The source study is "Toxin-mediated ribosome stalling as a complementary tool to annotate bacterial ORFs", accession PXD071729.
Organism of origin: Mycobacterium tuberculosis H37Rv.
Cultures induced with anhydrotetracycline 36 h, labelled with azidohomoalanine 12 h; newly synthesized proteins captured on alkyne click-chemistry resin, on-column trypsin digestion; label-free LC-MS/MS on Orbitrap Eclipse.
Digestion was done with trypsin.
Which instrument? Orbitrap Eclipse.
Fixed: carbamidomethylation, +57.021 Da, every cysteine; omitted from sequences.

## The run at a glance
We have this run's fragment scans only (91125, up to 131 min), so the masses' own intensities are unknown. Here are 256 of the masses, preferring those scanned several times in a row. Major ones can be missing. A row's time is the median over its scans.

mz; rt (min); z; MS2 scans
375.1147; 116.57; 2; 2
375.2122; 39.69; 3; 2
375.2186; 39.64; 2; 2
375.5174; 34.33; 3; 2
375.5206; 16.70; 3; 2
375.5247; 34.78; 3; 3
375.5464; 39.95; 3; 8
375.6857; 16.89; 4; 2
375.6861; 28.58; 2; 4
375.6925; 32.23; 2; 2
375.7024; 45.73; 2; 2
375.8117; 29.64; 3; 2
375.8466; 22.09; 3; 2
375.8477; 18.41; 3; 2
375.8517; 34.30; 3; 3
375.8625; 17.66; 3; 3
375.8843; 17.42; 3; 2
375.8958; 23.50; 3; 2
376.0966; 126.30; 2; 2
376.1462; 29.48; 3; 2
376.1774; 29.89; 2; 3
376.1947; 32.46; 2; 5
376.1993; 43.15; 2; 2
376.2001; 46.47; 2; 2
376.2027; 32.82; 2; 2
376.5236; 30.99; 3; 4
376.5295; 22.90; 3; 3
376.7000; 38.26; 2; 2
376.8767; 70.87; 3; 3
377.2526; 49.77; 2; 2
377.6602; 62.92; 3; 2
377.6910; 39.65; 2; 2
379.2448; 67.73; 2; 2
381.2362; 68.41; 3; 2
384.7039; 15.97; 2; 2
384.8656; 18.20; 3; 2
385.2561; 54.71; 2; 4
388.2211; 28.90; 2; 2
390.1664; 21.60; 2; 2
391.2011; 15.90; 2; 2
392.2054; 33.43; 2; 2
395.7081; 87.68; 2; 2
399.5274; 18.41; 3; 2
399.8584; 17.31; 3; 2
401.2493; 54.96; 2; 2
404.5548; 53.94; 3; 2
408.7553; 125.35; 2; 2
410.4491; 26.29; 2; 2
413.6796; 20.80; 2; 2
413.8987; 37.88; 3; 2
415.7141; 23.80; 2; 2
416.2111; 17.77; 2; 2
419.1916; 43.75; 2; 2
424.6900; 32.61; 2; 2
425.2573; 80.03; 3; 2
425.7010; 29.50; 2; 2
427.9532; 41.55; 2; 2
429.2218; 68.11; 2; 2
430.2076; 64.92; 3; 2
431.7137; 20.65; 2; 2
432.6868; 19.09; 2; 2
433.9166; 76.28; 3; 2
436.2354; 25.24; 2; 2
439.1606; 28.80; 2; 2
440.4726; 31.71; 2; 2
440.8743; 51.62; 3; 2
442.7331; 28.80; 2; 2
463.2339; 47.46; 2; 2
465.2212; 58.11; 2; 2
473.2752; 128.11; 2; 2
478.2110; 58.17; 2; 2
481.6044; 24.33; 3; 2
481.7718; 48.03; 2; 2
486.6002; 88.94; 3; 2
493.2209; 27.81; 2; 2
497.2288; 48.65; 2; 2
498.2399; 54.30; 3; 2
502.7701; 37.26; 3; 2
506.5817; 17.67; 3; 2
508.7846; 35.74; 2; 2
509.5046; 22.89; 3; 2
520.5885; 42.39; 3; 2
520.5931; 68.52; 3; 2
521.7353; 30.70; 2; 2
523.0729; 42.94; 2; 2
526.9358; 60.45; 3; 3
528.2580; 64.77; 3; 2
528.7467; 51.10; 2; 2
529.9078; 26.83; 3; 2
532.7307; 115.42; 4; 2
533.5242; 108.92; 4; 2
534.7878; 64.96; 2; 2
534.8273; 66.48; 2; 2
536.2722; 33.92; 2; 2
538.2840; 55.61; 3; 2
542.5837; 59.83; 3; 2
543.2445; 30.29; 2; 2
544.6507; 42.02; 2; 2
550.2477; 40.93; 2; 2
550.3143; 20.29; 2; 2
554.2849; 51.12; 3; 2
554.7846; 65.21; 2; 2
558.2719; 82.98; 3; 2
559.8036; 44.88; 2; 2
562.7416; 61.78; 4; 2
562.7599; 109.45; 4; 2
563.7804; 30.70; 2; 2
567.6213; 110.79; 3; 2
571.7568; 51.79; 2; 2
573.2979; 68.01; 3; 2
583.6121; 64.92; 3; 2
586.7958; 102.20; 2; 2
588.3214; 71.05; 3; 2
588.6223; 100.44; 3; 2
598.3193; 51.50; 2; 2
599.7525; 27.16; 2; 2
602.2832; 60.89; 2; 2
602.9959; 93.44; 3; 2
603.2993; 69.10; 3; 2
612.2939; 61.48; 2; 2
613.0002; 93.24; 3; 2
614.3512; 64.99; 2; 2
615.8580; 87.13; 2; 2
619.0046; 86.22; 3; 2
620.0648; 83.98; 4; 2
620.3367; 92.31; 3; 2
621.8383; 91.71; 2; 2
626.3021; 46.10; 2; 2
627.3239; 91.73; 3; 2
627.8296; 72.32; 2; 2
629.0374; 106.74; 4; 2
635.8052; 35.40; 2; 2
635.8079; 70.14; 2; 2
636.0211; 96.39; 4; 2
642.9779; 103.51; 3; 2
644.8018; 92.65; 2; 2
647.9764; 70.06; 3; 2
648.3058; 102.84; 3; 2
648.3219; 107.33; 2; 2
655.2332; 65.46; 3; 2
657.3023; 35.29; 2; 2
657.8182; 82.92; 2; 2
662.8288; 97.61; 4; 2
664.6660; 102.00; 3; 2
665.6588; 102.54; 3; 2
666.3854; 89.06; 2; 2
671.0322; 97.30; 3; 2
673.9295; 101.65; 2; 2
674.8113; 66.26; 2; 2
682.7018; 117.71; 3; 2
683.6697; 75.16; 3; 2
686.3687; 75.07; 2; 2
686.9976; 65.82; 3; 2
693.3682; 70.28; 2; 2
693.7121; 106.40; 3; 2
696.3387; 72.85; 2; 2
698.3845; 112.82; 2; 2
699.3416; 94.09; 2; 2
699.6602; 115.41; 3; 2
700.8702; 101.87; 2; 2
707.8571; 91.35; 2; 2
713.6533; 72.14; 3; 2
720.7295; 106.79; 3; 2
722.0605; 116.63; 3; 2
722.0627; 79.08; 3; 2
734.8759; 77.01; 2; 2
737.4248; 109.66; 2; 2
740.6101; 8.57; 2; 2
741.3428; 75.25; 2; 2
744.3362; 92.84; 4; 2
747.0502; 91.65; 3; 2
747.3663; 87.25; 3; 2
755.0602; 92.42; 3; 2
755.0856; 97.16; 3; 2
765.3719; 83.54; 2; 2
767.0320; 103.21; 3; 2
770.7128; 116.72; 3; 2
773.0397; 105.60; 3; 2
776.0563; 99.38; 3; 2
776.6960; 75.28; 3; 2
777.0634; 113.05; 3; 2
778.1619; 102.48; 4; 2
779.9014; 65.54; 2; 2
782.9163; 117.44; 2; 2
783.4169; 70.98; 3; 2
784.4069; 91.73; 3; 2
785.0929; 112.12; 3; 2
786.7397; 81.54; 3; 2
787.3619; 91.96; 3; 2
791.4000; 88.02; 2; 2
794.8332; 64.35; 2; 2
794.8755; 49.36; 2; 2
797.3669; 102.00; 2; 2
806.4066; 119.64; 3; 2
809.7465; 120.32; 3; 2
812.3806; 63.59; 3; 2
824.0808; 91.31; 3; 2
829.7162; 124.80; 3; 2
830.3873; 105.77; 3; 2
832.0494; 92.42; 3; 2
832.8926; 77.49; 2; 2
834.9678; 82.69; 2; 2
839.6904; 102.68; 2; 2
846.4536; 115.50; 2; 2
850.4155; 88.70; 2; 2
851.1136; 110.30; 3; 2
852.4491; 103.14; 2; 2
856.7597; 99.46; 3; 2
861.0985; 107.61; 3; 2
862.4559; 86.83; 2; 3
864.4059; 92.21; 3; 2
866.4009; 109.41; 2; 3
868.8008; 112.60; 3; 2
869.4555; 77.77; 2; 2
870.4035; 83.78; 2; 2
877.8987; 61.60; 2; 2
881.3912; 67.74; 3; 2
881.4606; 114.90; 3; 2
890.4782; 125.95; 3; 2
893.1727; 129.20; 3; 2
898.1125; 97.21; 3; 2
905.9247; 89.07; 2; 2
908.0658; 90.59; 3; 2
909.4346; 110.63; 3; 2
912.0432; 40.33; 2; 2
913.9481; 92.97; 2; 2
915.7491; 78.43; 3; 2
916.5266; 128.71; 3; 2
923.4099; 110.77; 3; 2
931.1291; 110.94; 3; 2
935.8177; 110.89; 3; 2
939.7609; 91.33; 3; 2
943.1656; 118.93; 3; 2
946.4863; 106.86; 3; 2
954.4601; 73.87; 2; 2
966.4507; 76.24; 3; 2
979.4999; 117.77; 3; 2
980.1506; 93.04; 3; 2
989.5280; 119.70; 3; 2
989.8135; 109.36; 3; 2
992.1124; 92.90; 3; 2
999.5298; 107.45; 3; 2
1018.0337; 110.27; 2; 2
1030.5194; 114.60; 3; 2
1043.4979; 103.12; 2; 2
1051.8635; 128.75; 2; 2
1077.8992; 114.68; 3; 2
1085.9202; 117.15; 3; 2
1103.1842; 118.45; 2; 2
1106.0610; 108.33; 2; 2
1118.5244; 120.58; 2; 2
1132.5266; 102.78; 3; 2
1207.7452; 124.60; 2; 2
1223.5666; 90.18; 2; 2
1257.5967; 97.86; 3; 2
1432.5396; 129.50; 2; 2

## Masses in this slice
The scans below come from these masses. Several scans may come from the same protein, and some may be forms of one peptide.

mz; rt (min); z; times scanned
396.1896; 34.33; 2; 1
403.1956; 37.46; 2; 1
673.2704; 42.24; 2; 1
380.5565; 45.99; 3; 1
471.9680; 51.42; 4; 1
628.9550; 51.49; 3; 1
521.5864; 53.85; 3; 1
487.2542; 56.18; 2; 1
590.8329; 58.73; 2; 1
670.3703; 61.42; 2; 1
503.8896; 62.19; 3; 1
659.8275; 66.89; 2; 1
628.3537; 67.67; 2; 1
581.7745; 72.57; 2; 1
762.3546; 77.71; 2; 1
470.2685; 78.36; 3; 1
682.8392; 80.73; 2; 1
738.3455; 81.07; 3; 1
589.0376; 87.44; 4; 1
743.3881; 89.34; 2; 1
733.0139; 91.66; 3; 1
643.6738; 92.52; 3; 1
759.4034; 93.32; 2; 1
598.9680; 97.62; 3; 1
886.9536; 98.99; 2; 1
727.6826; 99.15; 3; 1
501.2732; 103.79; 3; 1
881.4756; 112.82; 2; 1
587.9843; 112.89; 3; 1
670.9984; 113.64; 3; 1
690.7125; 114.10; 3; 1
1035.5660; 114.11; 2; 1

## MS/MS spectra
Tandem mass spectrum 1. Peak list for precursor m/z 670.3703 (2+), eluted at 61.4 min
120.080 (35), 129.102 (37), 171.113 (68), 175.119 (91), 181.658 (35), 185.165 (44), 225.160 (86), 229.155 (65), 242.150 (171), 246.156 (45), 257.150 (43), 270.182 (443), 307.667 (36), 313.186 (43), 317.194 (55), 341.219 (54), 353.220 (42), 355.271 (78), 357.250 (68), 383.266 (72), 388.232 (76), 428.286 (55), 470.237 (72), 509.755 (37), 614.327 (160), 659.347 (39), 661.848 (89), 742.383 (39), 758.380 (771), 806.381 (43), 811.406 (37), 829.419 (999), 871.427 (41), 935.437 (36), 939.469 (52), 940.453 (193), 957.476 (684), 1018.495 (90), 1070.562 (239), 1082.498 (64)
Ions assigned:
175.12 y1
246.16 y2
317.19 y3
388.23 y4
614.33 y6
758.38 y8
829.42 y9
957.48 y10
1070.56 y11
171.11 b2
270.18 b3
383.27 b4
811.41 y9-H2O
939.47 y10-H2O
940.45 y10-NH3
470.24 y10-H2O++
355.27 a4
242.15 int(LQ)
313.19 int(LQA)
341.22 int(VLQ)
Candidates:
- LGVLQASGPEAAAR (near certain)
Source protein: Ribonuclease VapC4 (vapC4, O07783)

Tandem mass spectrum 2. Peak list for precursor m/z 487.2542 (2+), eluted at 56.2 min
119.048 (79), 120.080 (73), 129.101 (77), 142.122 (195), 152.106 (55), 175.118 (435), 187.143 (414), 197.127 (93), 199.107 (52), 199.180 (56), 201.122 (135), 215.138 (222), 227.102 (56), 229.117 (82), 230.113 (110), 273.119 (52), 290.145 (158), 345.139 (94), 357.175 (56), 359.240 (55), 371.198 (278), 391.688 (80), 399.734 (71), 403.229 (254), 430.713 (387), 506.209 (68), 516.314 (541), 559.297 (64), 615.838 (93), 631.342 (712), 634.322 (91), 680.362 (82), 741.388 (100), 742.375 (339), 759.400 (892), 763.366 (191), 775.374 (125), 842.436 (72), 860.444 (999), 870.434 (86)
Ions assigned:
634.32 y5
763.37 y6
430.71 y7++
129.10 y1-H2O
Candidates:
- IPEEMNLK (very likely)
Source protein: Pre-mycofactocin synthase (mftD, P9WND7)
Probable co-eluting peptide: ITQDLLDR [z=2] - y1 175.12, b2 215.14, y2 290.15, y3 403.23, y4 516.31, y5 631.34, y6 759.40, y7 860.44

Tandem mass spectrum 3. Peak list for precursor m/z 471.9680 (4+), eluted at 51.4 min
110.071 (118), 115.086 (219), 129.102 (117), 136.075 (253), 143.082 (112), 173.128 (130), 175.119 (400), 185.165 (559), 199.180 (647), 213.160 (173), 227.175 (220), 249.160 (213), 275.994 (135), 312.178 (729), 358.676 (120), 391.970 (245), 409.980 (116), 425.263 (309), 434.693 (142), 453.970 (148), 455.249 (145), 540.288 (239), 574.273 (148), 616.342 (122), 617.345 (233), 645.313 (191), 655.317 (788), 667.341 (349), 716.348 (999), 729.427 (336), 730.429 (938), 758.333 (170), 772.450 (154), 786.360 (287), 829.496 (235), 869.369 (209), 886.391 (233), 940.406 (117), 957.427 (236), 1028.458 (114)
Ions assigned:
175.12 y1
312.18 y2
425.26 y3
540.29 y4
655.32 y5
786.36 y6
143.08 b2
1028.46 b9
115.09 a2
110.07 imm H
Candidates:
- AAQIREEDDAMDDLHR (near certain)
Source protein: Phosphate-specific transport system accessory protein PhoU homolog 2 (phoU2, P9WI95)

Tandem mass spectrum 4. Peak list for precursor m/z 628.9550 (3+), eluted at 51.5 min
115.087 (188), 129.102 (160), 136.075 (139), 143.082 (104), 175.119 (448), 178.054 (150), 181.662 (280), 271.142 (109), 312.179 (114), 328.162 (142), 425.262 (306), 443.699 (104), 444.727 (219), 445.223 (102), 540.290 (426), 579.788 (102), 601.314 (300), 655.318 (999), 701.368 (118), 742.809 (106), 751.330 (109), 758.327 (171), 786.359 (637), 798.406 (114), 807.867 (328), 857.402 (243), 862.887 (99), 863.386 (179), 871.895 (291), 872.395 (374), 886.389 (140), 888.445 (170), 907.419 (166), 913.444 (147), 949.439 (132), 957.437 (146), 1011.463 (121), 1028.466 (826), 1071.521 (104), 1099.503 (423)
Same neutral mass as scan 3, in a different charge state and at about the same time. Recurring here: that scan's b2, b9, y1, y2, y3, y4, y5 and y6.
Ions assigned:
175.12 y1
312.18 y2
425.26 y3
540.29 y4
655.32 y5
328.16 y5++
786.36 y6
857.40 y7
751.33 y12++
807.87 y13++
871.90 y14++
907.42 y15++
143.08 b2
271.14 b3
798.41 b7
913.44 b8
1028.47 b9
1099.50 b10
742.81 y12-NH3++
862.89 y14-H2O++
863.39 y14-NH3++
115.09 a2
872.40 y14++ iso1
Candidates:
- AAQIREEDDAMDDLHR (near certain)
Source protein: Phosphate-specific transport system accessory protein PhoU homolog 2 (phoU2, P9WI95)

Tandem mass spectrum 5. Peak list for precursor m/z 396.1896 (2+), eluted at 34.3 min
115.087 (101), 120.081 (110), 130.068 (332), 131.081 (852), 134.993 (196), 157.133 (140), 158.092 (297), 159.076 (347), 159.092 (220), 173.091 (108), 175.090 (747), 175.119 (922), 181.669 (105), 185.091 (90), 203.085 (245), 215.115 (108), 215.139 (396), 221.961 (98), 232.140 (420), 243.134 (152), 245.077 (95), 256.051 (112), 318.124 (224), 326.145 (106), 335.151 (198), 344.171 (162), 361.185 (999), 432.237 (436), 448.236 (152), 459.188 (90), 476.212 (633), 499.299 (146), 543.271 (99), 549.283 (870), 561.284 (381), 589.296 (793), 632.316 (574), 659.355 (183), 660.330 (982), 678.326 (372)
Ions assigned:
175.12 y1
232.14 y2
361.19 y3
476.21 y4
589.30 y5
660.33 y6
203.09 b2
158.09 y1-NH3
215.12 y2-NH3
459.19 y4-NH3
175.09 a2
245.08 int(DE)
Candidates:
- MALDEGR (near certain)
Source protein: Membrane protein (A4S10_00191, A0A0E8UHZ5)

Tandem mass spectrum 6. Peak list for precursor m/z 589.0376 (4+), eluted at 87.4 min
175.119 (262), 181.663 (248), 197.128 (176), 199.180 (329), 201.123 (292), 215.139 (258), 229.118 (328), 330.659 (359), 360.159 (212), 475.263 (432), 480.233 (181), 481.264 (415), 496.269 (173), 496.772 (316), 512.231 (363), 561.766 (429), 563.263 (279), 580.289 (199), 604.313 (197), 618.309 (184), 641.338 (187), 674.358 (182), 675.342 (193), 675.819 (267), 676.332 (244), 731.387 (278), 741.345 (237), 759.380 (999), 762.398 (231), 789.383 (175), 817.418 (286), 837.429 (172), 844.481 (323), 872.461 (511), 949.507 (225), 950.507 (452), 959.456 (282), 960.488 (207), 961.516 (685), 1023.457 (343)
Ions assigned:
175.12 y1
674.36 y6
789.38 y7
1023.46 y9
512.23 y9++
561.77 y10++
618.31 y11++
675.82 y12++
741.35 y13++
563.26 b5
330.66 b6++
759.38 b7
872.46 b8
480.23 y9-CH4SO++
959.46 y18-NH3++
731.39 a7
197.13 int(PV)
201.12 int(DL-CO)
229.12 int(DL)
360.16 int(IMD)
Candidates:
- FRDGSPVIMDLVSM(ox)DNADAKR (near certain)
Source protein: Cell division protein SepF (sepF, P9WGJ5)
Probable co-eluting peptide: ELELLDHVAAAEGATAR [z=3] - y5 475.26, y7 675.34, y9 817.42, b8 949.51

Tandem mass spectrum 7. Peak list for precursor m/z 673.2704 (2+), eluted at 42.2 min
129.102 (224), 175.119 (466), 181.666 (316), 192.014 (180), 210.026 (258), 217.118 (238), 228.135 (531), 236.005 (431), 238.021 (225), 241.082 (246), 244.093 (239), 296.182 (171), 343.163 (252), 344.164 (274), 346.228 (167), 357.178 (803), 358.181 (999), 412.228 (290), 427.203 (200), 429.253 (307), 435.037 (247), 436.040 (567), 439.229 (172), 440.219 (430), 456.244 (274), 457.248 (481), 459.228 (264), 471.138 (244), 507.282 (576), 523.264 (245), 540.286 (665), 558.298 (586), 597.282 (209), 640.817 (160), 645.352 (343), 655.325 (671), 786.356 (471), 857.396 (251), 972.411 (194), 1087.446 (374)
Against scan 3, this peptide measures about 539.32 Da lighter. Shared peaks include that scan's y1, y4, y5 and y6.
Ions assigned:
175.12 y1
540.29 y4
655.33 y5
786.36 y6
857.40 y7
972.41 y8
1087.45 y9
523.26 y4-NH3
241.08 b2-H2O
471.14 b4-H2O
Candidates:
- EEDDAMDDLHR (near certain)
Source protein: Phosphate-specific transport system accessory protein PhoU homolog 2 (phoU2, P9WI95)

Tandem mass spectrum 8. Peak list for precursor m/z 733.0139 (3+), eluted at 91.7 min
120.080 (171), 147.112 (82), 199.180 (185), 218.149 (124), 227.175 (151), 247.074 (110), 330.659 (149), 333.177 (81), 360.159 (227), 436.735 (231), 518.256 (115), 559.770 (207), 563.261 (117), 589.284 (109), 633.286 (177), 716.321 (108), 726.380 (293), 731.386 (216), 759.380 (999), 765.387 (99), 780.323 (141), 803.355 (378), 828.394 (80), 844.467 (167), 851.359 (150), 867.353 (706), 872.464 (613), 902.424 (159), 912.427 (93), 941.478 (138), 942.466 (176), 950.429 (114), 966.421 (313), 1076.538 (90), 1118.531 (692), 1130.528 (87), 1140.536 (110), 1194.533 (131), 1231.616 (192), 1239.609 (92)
Relative to scan 6, the neutral mass is about 156.10 Da lighter. Shared peaks include scan 6's b5, b6++, b7 and b8. Moved by the same mass: that scan's y6 to 518.26 (y5 here), y7 to 633.29 (y6 here), y9 to 867.35 (y8 here).
Ions assigned:
147.11 y1
218.15 y2
333.18 y3
518.26 y5
633.29 y6
780.32 y7
867.35 y8
966.42 y9
1194.53 y11
563.26 b5
330.66 b6++
759.38 b7
872.46 b8
436.74 b8++
1118.53 b10
559.77 b10++
1231.62 b11
716.32 y7-CH4SO
803.36 y8-CH4SO
902.42 y9-CH4SO
1130.53 y11-CH4SO
731.39 a7
844.47 a8
247.07 int(MD)
360.16 int(IMD)
120.08 imm F
Candidates:
- FRDGSPVIMDLVSM(ox)DNADAK (near certain)
Source protein: Cell division protein SepF (sepF, P9WGJ5)

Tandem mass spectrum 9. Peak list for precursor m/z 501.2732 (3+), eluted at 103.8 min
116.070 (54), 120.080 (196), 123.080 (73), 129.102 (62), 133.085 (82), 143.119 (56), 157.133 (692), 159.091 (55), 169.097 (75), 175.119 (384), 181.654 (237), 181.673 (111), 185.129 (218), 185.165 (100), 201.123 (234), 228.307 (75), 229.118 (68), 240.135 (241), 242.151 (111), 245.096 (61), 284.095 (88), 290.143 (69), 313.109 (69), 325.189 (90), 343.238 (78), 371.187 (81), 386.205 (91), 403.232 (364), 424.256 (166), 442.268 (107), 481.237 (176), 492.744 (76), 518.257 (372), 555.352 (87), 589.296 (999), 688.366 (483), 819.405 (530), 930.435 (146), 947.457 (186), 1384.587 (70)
Ions assigned:
175.12 y1
290.14 y2
403.23 y3
518.26 y4
589.30 y5
688.37 y6
819.41 y7
947.46 y8
185.13 b2
442.27 b5
555.35 b6
386.21 y3-NH3
930.44 y8-NH3
424.26 b5-H2O
157.13 a2
201.12 int(DI-CO)
229.12 int(DI)
242.15 int(IQ)
Candidates:
- AIVSAIQMVADIDR (near certain)
Source protein: Phosphate-specific transport system accessory protein PhoU homolog 2 (phoU2, P9WI95)

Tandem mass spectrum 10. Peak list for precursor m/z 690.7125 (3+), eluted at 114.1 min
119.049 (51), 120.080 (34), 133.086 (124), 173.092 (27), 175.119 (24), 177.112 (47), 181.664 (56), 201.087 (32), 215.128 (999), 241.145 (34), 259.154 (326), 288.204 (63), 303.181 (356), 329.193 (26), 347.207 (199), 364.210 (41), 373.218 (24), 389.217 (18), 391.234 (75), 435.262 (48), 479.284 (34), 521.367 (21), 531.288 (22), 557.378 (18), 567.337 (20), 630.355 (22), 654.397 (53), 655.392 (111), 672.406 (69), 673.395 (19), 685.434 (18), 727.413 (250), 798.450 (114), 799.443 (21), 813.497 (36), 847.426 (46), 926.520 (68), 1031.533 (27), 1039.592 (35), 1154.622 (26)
Ions assigned:
175.12 y1
288.20 y2
531.29 y5
630.36 y6
727.41 y7
364.21 y7++
798.45 y8
926.52 y9
1039.59 y10
201.09 b2
847.43 b8
1031.53 b10
173.09 a2
120.08 imm F
Candidates:
- AEESAFVLLALQAPVAGDLR (near certain)
Source protein: Phosphate-specific transport system accessory protein PhoU homolog 2 (phoU2, P9WI95)

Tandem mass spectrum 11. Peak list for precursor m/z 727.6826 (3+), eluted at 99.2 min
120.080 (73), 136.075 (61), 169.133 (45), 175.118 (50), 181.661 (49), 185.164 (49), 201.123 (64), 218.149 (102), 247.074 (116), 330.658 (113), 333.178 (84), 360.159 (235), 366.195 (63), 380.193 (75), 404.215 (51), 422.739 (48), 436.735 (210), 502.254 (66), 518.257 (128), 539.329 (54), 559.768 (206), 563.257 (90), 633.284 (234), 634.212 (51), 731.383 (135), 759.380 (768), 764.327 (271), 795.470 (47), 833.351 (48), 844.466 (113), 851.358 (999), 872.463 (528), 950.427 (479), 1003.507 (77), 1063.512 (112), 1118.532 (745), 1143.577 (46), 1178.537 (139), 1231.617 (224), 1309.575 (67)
Relative to scan 8, this peptide measures about 15.99 Da lighter. Recurring here: that scan's b8++, b10, b10++, b11, y2, y3, y5 and y6. Moved by the same mass: scan 8's y7 to 764.33, y8 to 851.36, y9 to 950.43, y11 to 1178.54.
Ions assigned:
218.15 y2
333.18 y3
404.22 y4
518.26 y5
633.28 y6
764.33 y7
851.36 y8
950.43 y9
1063.51 y10
1178.54 y11
1309.58 y12
563.26 b5
330.66 b6++
759.38 b7
380.19 b7++
872.46 b8
436.74 b8++
1003.51 b9
502.25 b9++
1118.53 b10
559.77 b10++
1231.62 b11
201.12 y2-NH3
833.35 y8-H2O
731.38 a7
844.47 a8
247.07 int(MD)
360.16 int(IMD)
120.08 imm F
Candidates:
- FRDGSPVIMDLVSMDNADAK (near certain)
Source protein: Cell division protein SepF (sepF, P9WGJ5)

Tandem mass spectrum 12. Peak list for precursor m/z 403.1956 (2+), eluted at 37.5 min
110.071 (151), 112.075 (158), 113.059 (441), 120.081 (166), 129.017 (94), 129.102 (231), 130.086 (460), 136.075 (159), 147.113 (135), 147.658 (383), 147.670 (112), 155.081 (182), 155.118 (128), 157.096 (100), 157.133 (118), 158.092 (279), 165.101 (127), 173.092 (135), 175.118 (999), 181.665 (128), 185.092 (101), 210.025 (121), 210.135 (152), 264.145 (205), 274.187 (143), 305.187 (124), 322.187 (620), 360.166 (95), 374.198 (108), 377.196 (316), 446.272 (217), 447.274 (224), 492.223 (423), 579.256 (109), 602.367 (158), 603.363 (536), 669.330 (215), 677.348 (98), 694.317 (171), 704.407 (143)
Ions assigned: nothing assigned
Candidates: no peptide assigned

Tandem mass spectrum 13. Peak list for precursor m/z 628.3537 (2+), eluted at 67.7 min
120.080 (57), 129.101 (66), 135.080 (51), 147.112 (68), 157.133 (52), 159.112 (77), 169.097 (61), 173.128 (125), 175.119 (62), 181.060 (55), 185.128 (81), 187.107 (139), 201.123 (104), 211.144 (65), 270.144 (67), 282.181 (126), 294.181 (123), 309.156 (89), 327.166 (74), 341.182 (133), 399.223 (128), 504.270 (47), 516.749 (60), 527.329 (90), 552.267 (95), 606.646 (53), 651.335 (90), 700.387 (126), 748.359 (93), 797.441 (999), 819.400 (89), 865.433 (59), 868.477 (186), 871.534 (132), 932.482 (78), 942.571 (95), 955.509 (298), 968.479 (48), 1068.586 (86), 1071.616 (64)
Ions assigned:
175.12 y1
748.36 y8
819.40 y9
932.48 y10
211.14 b2
Candidates:
- LPLLASPSSGGTR (very likely)
Source protein: Probable biotin-dependent acyl-coenzyme A carboxylase beta3 subunit (accD3, P9WQH9)

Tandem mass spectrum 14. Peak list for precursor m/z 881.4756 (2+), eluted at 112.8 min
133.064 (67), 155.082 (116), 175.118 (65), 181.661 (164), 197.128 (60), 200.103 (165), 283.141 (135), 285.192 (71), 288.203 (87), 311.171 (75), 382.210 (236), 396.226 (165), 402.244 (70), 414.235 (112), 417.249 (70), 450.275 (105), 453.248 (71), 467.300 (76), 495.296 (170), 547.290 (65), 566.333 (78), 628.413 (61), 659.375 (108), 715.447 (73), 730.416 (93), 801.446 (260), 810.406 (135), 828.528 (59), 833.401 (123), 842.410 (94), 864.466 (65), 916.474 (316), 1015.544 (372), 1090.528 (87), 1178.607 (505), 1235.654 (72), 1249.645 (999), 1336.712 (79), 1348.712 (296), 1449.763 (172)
Ions assigned:
175.12 y1
288.20 y2
417.25 y3
659.38 y5
730.42 y6
801.45 y7
916.47 y8
1015.54 y9
1178.61 y10
1249.65 y11
1348.71 y12
1449.76 y13
200.10 b3
414.24 b5
396.23 b5-H2O
495.30 b6-H2O
566.33 b7-H2O
Candidates:
- AGALTVAYVDAALEELR (near certain)
Source protein: Ribonuclease VapC3 (vapC3, P9WFB7)

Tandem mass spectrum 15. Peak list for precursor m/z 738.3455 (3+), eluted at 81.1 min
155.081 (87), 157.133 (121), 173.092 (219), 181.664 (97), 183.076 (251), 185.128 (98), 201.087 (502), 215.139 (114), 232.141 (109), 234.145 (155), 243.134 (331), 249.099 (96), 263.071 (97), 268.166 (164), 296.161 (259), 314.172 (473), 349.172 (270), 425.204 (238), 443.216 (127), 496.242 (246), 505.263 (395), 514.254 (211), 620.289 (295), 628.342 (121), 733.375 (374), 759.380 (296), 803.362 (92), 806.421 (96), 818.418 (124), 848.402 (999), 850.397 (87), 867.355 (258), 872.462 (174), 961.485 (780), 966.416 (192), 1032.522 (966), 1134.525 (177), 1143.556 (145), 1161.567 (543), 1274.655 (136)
Relative to scan 8, this peptide measures about 15.99 Da heavier. The peaks in common include scan 8's b7, b8, y8 and y9. Moved by the same mass: that scan's b10 to 1134.53.
Ions assigned:
867.36 y8
966.42 y9
759.38 b7
872.46 b8
1134.53 b10
848.40 b15++
Candidates:
- FRDGSPVIM(ox)DLVSM(ox)DNADAK (very likely)
Source protein: Cell division protein SepF (sepF, P9WGJ5)
Probable co-eluting peptide: EALEAIDLDGVDSK [z=2] - b2 201.09, y2 234.15, b3 314.17, y3 349.17, b4 443.22, y5 505.26, b5 514.25, y6 620.29, y7 733.38, y9 961.49, y10 1032.52, y11 1161.57, y12 1274.66

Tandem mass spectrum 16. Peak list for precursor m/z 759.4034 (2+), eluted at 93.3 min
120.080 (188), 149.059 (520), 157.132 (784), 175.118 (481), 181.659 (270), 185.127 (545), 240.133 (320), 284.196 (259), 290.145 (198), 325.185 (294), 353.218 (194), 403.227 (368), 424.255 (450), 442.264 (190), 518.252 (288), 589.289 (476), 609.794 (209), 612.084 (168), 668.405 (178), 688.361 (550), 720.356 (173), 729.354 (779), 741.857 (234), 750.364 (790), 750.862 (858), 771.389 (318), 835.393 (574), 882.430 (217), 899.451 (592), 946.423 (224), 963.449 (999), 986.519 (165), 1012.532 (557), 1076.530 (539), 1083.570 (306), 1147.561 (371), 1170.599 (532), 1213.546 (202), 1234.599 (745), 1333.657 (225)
Against scan 9, the neutral mass is about 15.99 Da heavier. Recurring here: scan 9's b2, b5, y1, y2, y3, y4, y5 and y6. Shifted by that mass: scan 9's y7 to 835.39, y8 to 963.45.
Ions assigned:
175.12 y1
290.15 y2
403.23 y3
518.25 y4
589.29 y5
688.36 y6
835.39 y7
963.45 y8
1076.53 y9
1147.56 y10
1234.60 y11
1333.66 y12
185.13 b2
284.20 b3
442.26 b5
771.39 y7-CH4SO
899.45 y8-CH4SO
946.42 y8-NH3
1012.53 y9-CH4SO
1083.57 y10-CH4SO
1170.60 y11-CH4SO
353.22 b4-H2O
424.26 b5-H2O
157.13 a2
Candidates:
- AIVSAIQM(ox)VADIDR (near certain)
Source protein: Phosphate-specific transport system accessory protein PhoU homolog 2 (phoU2, P9WI95)

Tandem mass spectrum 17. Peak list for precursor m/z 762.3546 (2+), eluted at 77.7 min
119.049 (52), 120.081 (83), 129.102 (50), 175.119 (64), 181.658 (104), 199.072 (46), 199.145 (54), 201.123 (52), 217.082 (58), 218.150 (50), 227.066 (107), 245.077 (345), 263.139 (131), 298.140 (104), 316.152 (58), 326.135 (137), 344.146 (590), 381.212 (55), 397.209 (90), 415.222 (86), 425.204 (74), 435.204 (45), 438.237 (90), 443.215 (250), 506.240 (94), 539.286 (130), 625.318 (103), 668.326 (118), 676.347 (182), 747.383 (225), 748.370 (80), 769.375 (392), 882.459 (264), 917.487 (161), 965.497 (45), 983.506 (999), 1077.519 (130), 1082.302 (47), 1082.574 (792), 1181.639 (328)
Ions assigned:
175.12 y1
435.20 y3
506.24 y4
676.35 y6
747.38 y7
917.49 y9
1077.52 y10
Candidates:
- LGEM(ox)CGLAGIAMER (very likely)
Source protein: Phosphate-specific transport system accessory protein PhoU homolog 2 (phoU2, P9WI95)
Probable co-eluting peptide: EDVVVTITETGYAK [z=2] - y2 218.15, b2 245.08, b3 344.15, y3 381.21, y4 438.24, b4 443.22, y5 539.29, y6 668.33, y7 769.38, y8 882.46, y9 983.51, y10 1082.57, y11 1181.64

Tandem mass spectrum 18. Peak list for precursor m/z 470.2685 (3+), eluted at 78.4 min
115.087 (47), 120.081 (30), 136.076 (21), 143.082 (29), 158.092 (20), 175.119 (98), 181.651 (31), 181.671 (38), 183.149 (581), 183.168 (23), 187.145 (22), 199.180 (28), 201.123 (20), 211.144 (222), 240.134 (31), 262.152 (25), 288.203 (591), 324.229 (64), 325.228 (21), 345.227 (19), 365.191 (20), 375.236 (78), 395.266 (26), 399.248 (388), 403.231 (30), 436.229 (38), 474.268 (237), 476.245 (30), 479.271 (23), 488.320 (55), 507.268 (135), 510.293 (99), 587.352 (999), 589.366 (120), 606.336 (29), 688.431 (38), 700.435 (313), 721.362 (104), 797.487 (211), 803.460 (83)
Ions assigned:
175.12 y1
262.15 y2
375.24 y3
488.32 y4
589.37 y5
688.43 y6
803.46 y7
365.19 b4
436.23 b5
507.27 b6
606.34 b7
721.36 b8
158.09 y1-NH3
479.27 a6
Candidates:
- HGVAAAVDVTLLSR (near certain)
Source protein: Phosphate-specific transport system accessory protein PhoU homolog 2 (phoU2, P9WI95)
Probable co-eluting peptide: AAPILADLR [z=2] - b2 143.08, b3 240.13, y2 288.20, y3 403.23, y4 474.27, y5 587.35, y6 700.44, y7 797.49

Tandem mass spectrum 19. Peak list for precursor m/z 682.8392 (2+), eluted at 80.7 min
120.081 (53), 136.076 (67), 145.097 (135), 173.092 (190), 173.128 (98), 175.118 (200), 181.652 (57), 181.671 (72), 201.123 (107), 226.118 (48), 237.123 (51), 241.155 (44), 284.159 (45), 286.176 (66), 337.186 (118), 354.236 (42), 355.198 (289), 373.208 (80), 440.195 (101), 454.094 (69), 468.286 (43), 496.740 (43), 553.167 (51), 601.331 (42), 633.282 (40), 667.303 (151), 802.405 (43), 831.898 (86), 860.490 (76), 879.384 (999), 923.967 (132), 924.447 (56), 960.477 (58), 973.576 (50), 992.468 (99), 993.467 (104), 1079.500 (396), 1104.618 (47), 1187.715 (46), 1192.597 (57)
Ions assigned:
175.12 y1
667.30 y5
879.38 y7
440.20 y7++
992.47 y8
496.74 y8++
1079.50 y9
173.09 b2
286.18 b3
373.21 b4
355.20 b4-H2O
468.29 b5-H2O
145.10 a2
173.13 int(IS-CO)
201.12 int(IS)
120.08 imm F
993.47 y8 iso1
Candidates:
- TAISLPDETFDR (near certain)
Source protein: Antitoxin MazE6 (mazE6, P9WJ87)

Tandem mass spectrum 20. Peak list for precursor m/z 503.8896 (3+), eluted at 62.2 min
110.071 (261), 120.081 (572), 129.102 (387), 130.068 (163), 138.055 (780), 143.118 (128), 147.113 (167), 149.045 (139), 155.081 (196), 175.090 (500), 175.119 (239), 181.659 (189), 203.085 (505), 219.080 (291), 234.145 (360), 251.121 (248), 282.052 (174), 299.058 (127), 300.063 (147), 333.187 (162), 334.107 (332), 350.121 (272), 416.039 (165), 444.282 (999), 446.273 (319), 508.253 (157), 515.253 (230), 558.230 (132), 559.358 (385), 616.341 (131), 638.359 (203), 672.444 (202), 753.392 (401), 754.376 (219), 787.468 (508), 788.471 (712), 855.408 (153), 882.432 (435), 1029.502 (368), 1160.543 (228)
Ions assigned:
147.11 y1
234.15 y2
444.28 y4
638.36 y6
753.39 y7
882.43 y8
1029.50 y9
515.25 y9++
1160.54 y10
203.09 b2
350.12 b3
129.10 y1-H2O
175.09 a2
110.07 imm H
120.08 imm F
Candidates:
- MAM(ox)MFEDGHPLSK (toss-up)
- M(ox)AMMFEDGHPLSK (toss-up)
Source protein: Cell division protein SepF (sepF, P9WGJ5)
Probable co-eluting peptide: AM(ox)DLILTGR [z=2] - y1 175.12, b2 219.08, y3 333.19, b3 334.11, y4 446.27, y5 559.36, y6 672.44, y7 787.47

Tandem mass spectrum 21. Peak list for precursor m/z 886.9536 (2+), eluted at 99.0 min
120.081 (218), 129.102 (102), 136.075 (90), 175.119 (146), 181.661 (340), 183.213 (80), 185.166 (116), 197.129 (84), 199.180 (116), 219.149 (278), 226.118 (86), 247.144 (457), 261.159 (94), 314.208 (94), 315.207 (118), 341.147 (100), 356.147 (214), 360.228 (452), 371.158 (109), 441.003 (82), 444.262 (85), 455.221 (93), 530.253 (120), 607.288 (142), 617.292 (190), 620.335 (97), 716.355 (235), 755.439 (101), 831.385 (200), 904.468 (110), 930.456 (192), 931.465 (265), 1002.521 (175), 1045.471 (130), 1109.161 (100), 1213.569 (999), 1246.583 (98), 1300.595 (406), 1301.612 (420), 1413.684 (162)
Ions assigned:
175.12 y1
530.25 y4
617.29 y5
716.36 y6
831.39 y7
930.46 y8
1045.47 y9
1213.57 y11
607.29 y11++
1300.60 y12
1413.68 y13
247.14 b2
360.23 b3
219.15 a2
261.16 int(FL)
314.21 int(LLS)
356.15 int(PEE)
371.16 int(SPAD)
120.08 imm F
Candidates:
- VFLLSPADVDVSPEER (near certain)
Source protein: Cell division protein SepF (sepF, P9WGJ5)

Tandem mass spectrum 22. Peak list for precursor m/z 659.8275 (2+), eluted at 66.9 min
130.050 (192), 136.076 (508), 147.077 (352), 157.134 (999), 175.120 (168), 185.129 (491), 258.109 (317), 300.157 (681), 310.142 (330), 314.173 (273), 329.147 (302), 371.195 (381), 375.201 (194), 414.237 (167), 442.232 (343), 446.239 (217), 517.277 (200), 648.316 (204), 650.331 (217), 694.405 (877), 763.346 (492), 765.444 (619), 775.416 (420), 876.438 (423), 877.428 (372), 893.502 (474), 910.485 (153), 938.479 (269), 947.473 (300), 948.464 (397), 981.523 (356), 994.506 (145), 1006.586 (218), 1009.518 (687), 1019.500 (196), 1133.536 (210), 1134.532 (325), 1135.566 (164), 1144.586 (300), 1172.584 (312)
Ions assigned:
375.20 y4
446.24 y5
517.28 y6
648.32 y7
763.35 y8
876.44 y9
947.47 y10
1133.54 y12
185.13 b2
300.16 b3
371.20 b4
442.23 b5
157.13 a2
414.24 a5
650.33 p-H2O++
258.11 int(DAA)
1134.53 y12 iso1
Candidates:
- ALDAAIDMAAGNGK isolated at M+1 (very likely)
Source protein: Translation initiation factor IF-2 (infB, P9WKK1)

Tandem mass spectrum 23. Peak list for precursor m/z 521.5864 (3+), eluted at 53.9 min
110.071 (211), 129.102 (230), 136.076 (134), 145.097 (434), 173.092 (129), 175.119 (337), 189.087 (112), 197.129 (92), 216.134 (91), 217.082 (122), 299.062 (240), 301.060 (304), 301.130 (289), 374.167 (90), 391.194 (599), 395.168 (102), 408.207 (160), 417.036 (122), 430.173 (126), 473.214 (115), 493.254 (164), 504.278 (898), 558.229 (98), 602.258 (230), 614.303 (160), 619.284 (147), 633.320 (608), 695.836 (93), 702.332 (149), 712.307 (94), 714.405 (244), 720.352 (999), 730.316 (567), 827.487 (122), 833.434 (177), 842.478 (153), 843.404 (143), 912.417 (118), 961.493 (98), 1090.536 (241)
Ions assigned:
175.12 y1
391.19 y3
504.28 y4
633.32 y5
720.35 y6
833.43 y7
961.49 y8
1090.54 y9
614.30 y10++
695.84 y11++
173.09 b2
473.21 b4
602.26 b5
730.32 b6
843.40 b7
374.17 y3-NH3
712.31 b6-H2O
912.42 b8-H2O
145.10 a2
189.09 int(SE-CO)
217.08 int(SE)
301.13 int(YH)
395.17 int(HEQ)
430.17 int(YHE)
558.23 int(YHEQ)
110.07 imm H
136.08 imm Y
Candidates:
- TAYHEQLSELSER (near certain)
Source protein: Phosphate-specific transport system accessory protein PhoU homolog 2 (phoU2, P9WI95)

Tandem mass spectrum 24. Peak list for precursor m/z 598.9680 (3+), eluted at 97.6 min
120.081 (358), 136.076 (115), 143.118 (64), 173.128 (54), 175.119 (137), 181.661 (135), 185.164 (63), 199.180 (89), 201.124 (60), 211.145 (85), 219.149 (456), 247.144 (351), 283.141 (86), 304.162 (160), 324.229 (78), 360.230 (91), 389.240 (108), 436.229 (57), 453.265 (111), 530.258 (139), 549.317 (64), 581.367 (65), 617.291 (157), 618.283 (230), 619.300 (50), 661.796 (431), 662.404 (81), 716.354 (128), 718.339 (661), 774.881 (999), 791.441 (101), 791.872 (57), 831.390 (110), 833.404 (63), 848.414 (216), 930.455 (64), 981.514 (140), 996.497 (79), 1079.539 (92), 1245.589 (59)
Relative to scan 21, this peptide measures about 21.99 Da heavier. The peaks in common include that scan's b2, b3, y1, y4, y5, y6, y7 and y8. Moved by the same mass, divided by the ion's charge: scan 21's y11++ to 618.28.
Ions assigned:
175.12 y1
304.16 y2
530.26 y4
617.29 y5
716.35 y6
831.39 y7
930.46 y8
618.28 y11++
661.80 y12++
718.34 y13++
774.88 y14++
848.41 y15++
247.14 b2
360.23 b3
1079.54 b10
219.15 a2
173.13 int(LS-CO)
201.12 int(LS)
120.08 imm F
Candidates:
- VFLLSPADVDVSPEER, carrying a sodium ion in place of a proton (+21.982 Da) at an undetermined site (very likely)
Source protein: Cell division protein SepF (sepF, P9WGJ5)

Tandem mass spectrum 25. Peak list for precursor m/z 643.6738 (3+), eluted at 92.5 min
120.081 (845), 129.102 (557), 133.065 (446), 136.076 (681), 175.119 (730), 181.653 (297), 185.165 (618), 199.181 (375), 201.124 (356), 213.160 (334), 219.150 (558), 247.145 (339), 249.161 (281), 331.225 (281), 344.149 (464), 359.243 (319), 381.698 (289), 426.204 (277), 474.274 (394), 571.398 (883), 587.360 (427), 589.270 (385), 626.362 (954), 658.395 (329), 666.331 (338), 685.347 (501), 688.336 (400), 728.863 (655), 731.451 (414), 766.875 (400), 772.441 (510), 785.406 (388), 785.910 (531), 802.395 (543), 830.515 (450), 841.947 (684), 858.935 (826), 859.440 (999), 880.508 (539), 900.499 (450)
Compared with scan 21, this peptide measures about 156.11 Da heavier. Shared peaks include scan 21's b2 and y1. Shifted by that mass, divided by the ion's charge: that scan's y11++ to 685.35 (y12++ here).
Ions assigned:
175.12 y1
331.23 y2
685.35 y12++
728.86 y13++
785.41 y14++
841.95 y15++
247.15 b2
219.15 a2
120.08 imm F
785.91 y14++ iso1
Candidates:
- VFLLSPADVDVSPEERR (very likely)
Source protein: Cell division protein SepF (sepF, P9WGJ5)

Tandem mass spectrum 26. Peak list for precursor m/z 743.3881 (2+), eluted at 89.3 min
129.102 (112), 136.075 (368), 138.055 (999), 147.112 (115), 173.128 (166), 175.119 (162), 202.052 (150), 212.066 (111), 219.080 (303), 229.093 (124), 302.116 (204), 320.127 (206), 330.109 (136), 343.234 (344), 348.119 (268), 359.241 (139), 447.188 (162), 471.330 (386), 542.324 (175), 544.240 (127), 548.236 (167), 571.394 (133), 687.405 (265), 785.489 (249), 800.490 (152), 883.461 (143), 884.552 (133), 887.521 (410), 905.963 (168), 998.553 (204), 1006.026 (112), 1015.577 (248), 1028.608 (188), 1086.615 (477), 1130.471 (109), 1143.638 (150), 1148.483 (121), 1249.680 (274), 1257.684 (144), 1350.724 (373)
Ions assigned:
175.12 y1
359.24 y3
571.39 y5
785.49 y7
884.55 y8
1028.61 y10
1143.64 y11
1257.68 y12
229.09 b2
212.07 b2-NH3
Candidates:
- NNNDGSVDVLVALR (near certain)
Source protein: Membrane protein (A4S10_00191, A0A0E8UHZ5)

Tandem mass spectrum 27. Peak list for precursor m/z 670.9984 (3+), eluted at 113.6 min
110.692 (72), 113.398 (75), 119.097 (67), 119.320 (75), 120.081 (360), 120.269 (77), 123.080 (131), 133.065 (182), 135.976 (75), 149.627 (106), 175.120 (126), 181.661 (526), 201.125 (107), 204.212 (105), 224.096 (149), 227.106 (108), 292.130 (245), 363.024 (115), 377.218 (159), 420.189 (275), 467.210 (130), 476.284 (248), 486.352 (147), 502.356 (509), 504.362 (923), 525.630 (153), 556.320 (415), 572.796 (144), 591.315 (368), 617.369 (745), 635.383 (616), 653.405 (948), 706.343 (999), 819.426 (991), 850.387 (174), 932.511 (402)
Ions assigned:
175.12 y1
377.22 y3
476.28 y4
591.32 y5
706.34 y6
819.43 y7
932.51 y8
292.13 b2
420.19 b3
850.39 b7
572.80 y10-NH3++
201.13 int(VT)
120.08 imm F
Candidates:
- TW(kyn)QPADFTQLLDDVTTR (very likely)
Source protein: Conserved protein (Rv1637c, O06154)

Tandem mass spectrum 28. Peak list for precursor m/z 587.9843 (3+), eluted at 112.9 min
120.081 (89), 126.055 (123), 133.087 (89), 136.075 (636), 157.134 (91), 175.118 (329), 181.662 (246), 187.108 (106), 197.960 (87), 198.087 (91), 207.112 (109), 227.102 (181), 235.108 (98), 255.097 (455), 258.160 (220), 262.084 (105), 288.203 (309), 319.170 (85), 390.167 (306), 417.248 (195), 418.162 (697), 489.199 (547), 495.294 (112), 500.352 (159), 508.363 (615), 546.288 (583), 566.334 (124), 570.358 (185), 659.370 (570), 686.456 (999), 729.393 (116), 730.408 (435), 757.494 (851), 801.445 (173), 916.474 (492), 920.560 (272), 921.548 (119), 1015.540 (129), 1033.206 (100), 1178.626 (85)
The same neutral mass as scan 14, at another charge and at about the same time. The peaks in common include scan 14's y1, y2, y3, y5, y6, y7, y8 and y9.
Ions assigned:
175.12 y1
288.20 y2
417.25 y3
546.29 y4
659.37 y5
730.41 y6
801.45 y7
916.47 y8
1015.54 y9
495.29 b6-H2O
566.33 b7-H2O
729.39 b8-H2O
136.08 imm Y
Candidates:
- AGALTVAYVDAALEELR (near certain)
Source protein: Ribonuclease VapC3 (vapC3, P9WFB7)

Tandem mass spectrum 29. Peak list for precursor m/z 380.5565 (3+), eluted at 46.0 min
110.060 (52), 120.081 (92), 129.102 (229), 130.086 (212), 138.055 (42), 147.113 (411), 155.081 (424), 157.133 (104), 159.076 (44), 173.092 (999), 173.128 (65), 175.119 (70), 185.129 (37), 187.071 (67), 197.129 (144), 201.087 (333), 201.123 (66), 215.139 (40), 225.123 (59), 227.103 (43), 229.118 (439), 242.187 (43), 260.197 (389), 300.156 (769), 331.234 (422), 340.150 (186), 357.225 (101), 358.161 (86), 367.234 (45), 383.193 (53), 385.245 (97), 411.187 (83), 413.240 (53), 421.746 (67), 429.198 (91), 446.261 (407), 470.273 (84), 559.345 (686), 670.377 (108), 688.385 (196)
Ions assigned:
175.12 y1
357.23 y6++
421.75 y7++
470.27 y8++
201.12 b2
173.13 a2
Candidates:
- LSPEAITRPR (very likely)
Source protein: Pre-mycofactocin synthase (mftD, P9WND7)
Probable co-eluting peptide: AELDALK [z=2] - y1 147.11, b2 201.09, y2 260.20, y3 331.23, b4 429.20, y4 446.26, y5 559.35, y6 688.39

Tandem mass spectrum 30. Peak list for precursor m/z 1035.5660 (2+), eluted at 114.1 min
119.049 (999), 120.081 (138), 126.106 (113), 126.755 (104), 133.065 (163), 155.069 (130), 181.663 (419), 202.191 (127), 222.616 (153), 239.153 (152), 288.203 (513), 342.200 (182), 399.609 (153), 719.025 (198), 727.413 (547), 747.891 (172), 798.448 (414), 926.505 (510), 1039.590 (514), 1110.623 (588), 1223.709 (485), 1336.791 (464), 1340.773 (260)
The same neutral mass as scan 10, in a different charge state and at about the same time. The peaks in common include that scan's y2, y7, y8, y9 and y10.
Ions assigned:
288.20 y2
727.41 y7
798.45 y8
926.51 y9
1039.59 y10
1110.62 y11
1223.71 y12
1336.79 y13
120.08 imm F
Candidates:
- AEESAFVLLALQAPVAGDLR (very likely)
Source protein: Phosphate-specific transport system accessory protein PhoU homolog 2 (phoU2, P9WI95)

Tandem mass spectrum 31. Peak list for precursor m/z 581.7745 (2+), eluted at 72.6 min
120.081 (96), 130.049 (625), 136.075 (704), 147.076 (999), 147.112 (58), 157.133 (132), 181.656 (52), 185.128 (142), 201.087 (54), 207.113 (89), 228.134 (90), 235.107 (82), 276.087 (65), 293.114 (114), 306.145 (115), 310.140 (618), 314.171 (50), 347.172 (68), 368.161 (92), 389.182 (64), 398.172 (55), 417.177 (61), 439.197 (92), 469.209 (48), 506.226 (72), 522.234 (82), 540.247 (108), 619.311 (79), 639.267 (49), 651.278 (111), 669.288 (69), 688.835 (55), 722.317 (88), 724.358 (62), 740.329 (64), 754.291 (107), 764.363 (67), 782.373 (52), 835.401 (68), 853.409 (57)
Ions assigned:
147.08 y1
310.14 y2
185.13 b2
314.17 b3
619.31 b6
782.37 b7
853.41 b8
130.05 y1-NH3
293.11 y2-NH3
764.36 b7-H2O
835.40 b8-H2O
157.13 a2
201.09 int(AE)
207.11 int(YA-CO)
235.11 int(YA)
306.15 int(TGF)
368.16 int(GFY)
398.17 int(YAY)
439.20 int(GFYA)
469.21 int(TGFY)
120.08 imm F
136.08 imm Y
Candidates:
- IAETGFYAYQ (near certain)
Source protein: Cell division protein SepF (sepF, P9WGJ5)

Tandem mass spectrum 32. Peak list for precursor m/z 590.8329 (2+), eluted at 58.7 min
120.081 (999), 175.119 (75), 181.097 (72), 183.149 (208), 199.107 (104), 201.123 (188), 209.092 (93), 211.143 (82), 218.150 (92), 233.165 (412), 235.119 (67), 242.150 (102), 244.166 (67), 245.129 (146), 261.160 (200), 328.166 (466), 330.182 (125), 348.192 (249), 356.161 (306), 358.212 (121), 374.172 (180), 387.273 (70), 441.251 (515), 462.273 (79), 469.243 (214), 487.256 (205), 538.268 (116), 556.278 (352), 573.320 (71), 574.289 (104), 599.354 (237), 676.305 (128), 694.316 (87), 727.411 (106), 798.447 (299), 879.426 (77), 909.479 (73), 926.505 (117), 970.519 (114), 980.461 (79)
Ions assigned: nothing assigned
Candidates: no peptide assigned

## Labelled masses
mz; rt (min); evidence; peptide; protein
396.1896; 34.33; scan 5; MALDEGR; Membrane protein (A0A0E8UHZ5)
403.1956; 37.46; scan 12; not assigned; -
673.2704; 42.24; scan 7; EEDDAMDDLHR; phoU2
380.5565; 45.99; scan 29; LSPEAITRPR; mftD
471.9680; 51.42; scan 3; AAQIREEDDAMDDLHR; phoU2
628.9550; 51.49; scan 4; AAQIREEDDAMDDLHR; phoU2
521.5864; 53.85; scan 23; TAYHEQLSELSER; phoU2
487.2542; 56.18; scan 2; IPEEMNLK; mftD
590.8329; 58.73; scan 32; not assigned; -
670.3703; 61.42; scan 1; LGVLQASGPEAAAR; vapC4
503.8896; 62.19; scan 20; MAM(ox)MFEDGHPLSK (site uncertain); sepF
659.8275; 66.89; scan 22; ALDAAIDMAAGNGK isolated at M+1; infB
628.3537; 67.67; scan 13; LPLLASPSSGGTR; accD3
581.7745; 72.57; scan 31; IAETGFYAYQ; sepF
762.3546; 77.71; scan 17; LGEM(ox)CGLAGIAMER; phoU2
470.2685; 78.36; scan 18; HGVAAAVDVTLLSR; phoU2
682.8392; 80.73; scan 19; TAISLPDETFDR; mazE6
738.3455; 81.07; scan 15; FRDGSPVIM(ox)DLVSM(ox)DNADAK; sepF
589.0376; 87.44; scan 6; FRDGSPVIMDLVSM(ox)DNADAKR; sepF
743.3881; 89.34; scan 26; NNNDGSVDVLVALR; Membrane protein (A0A0E8UHZ5)
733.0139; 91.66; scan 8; FRDGSPVIMDLVSM(ox)DNADAK; sepF
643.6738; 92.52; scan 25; VFLLSPADVDVSPEERR; sepF
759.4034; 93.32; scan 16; AIVSAIQM(ox)VADIDR; phoU2
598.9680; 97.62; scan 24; VFLLSPADVDVSPEER and a sodium ion in place of a proton (+21.982 Da), position not fixed by the fragments; sepF
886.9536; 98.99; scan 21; VFLLSPADVDVSPEER; sepF
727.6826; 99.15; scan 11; FRDGSPVIMDLVSMDNADAK; sepF
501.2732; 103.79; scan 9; AIVSAIQMVADIDR; phoU2
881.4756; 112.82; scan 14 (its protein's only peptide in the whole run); AGALTVAYVDAALEELR; vapC3 (rests on one peptide)
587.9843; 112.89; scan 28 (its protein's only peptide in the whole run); AGALTVAYVDAALEELR; vapC3 (rests on one peptide)
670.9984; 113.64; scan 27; TW(kyn)QPADFTQLLDDVTTR; Conserved protein (O06154)
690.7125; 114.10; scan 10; AEESAFVLLALQAPVAGDLR; phoU2
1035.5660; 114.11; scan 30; AEESAFVLLALQAPVAGDLR; phoU2

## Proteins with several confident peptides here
- Scans 2 and 29: 2 peptides of Pre-mycofactocin synthase (mftD, P9WND7). These scans cover residues 172-179 and 184-193 of its 396 residues.
- Scans 3, 4, 7, 9, 10, 16, 17, 18, 23 and 30: 7 peptides of Phosphate-specific transport system accessory protein PhoU homolog 2 (phoU2, P9WI95). These scans cover residues 3-29, 59-92, 147-162 and 175-188 of its 213 residues.
- Scans 5 and 26: 2 peptides of Membrane protein (A4S10_00191, A0A0E8UHZ5). These scans cover residues 184-197 and 218-224 of its 235 residues.
- Scans 6, 8, 11, 15, 20, 21, 24, 25 and 31: 6 peptides of Cell division protein SepF (sepF, P9WGJ5). These scans cover residues 117-129, 148-168, 191-207 and 209-218 of its 218 residues.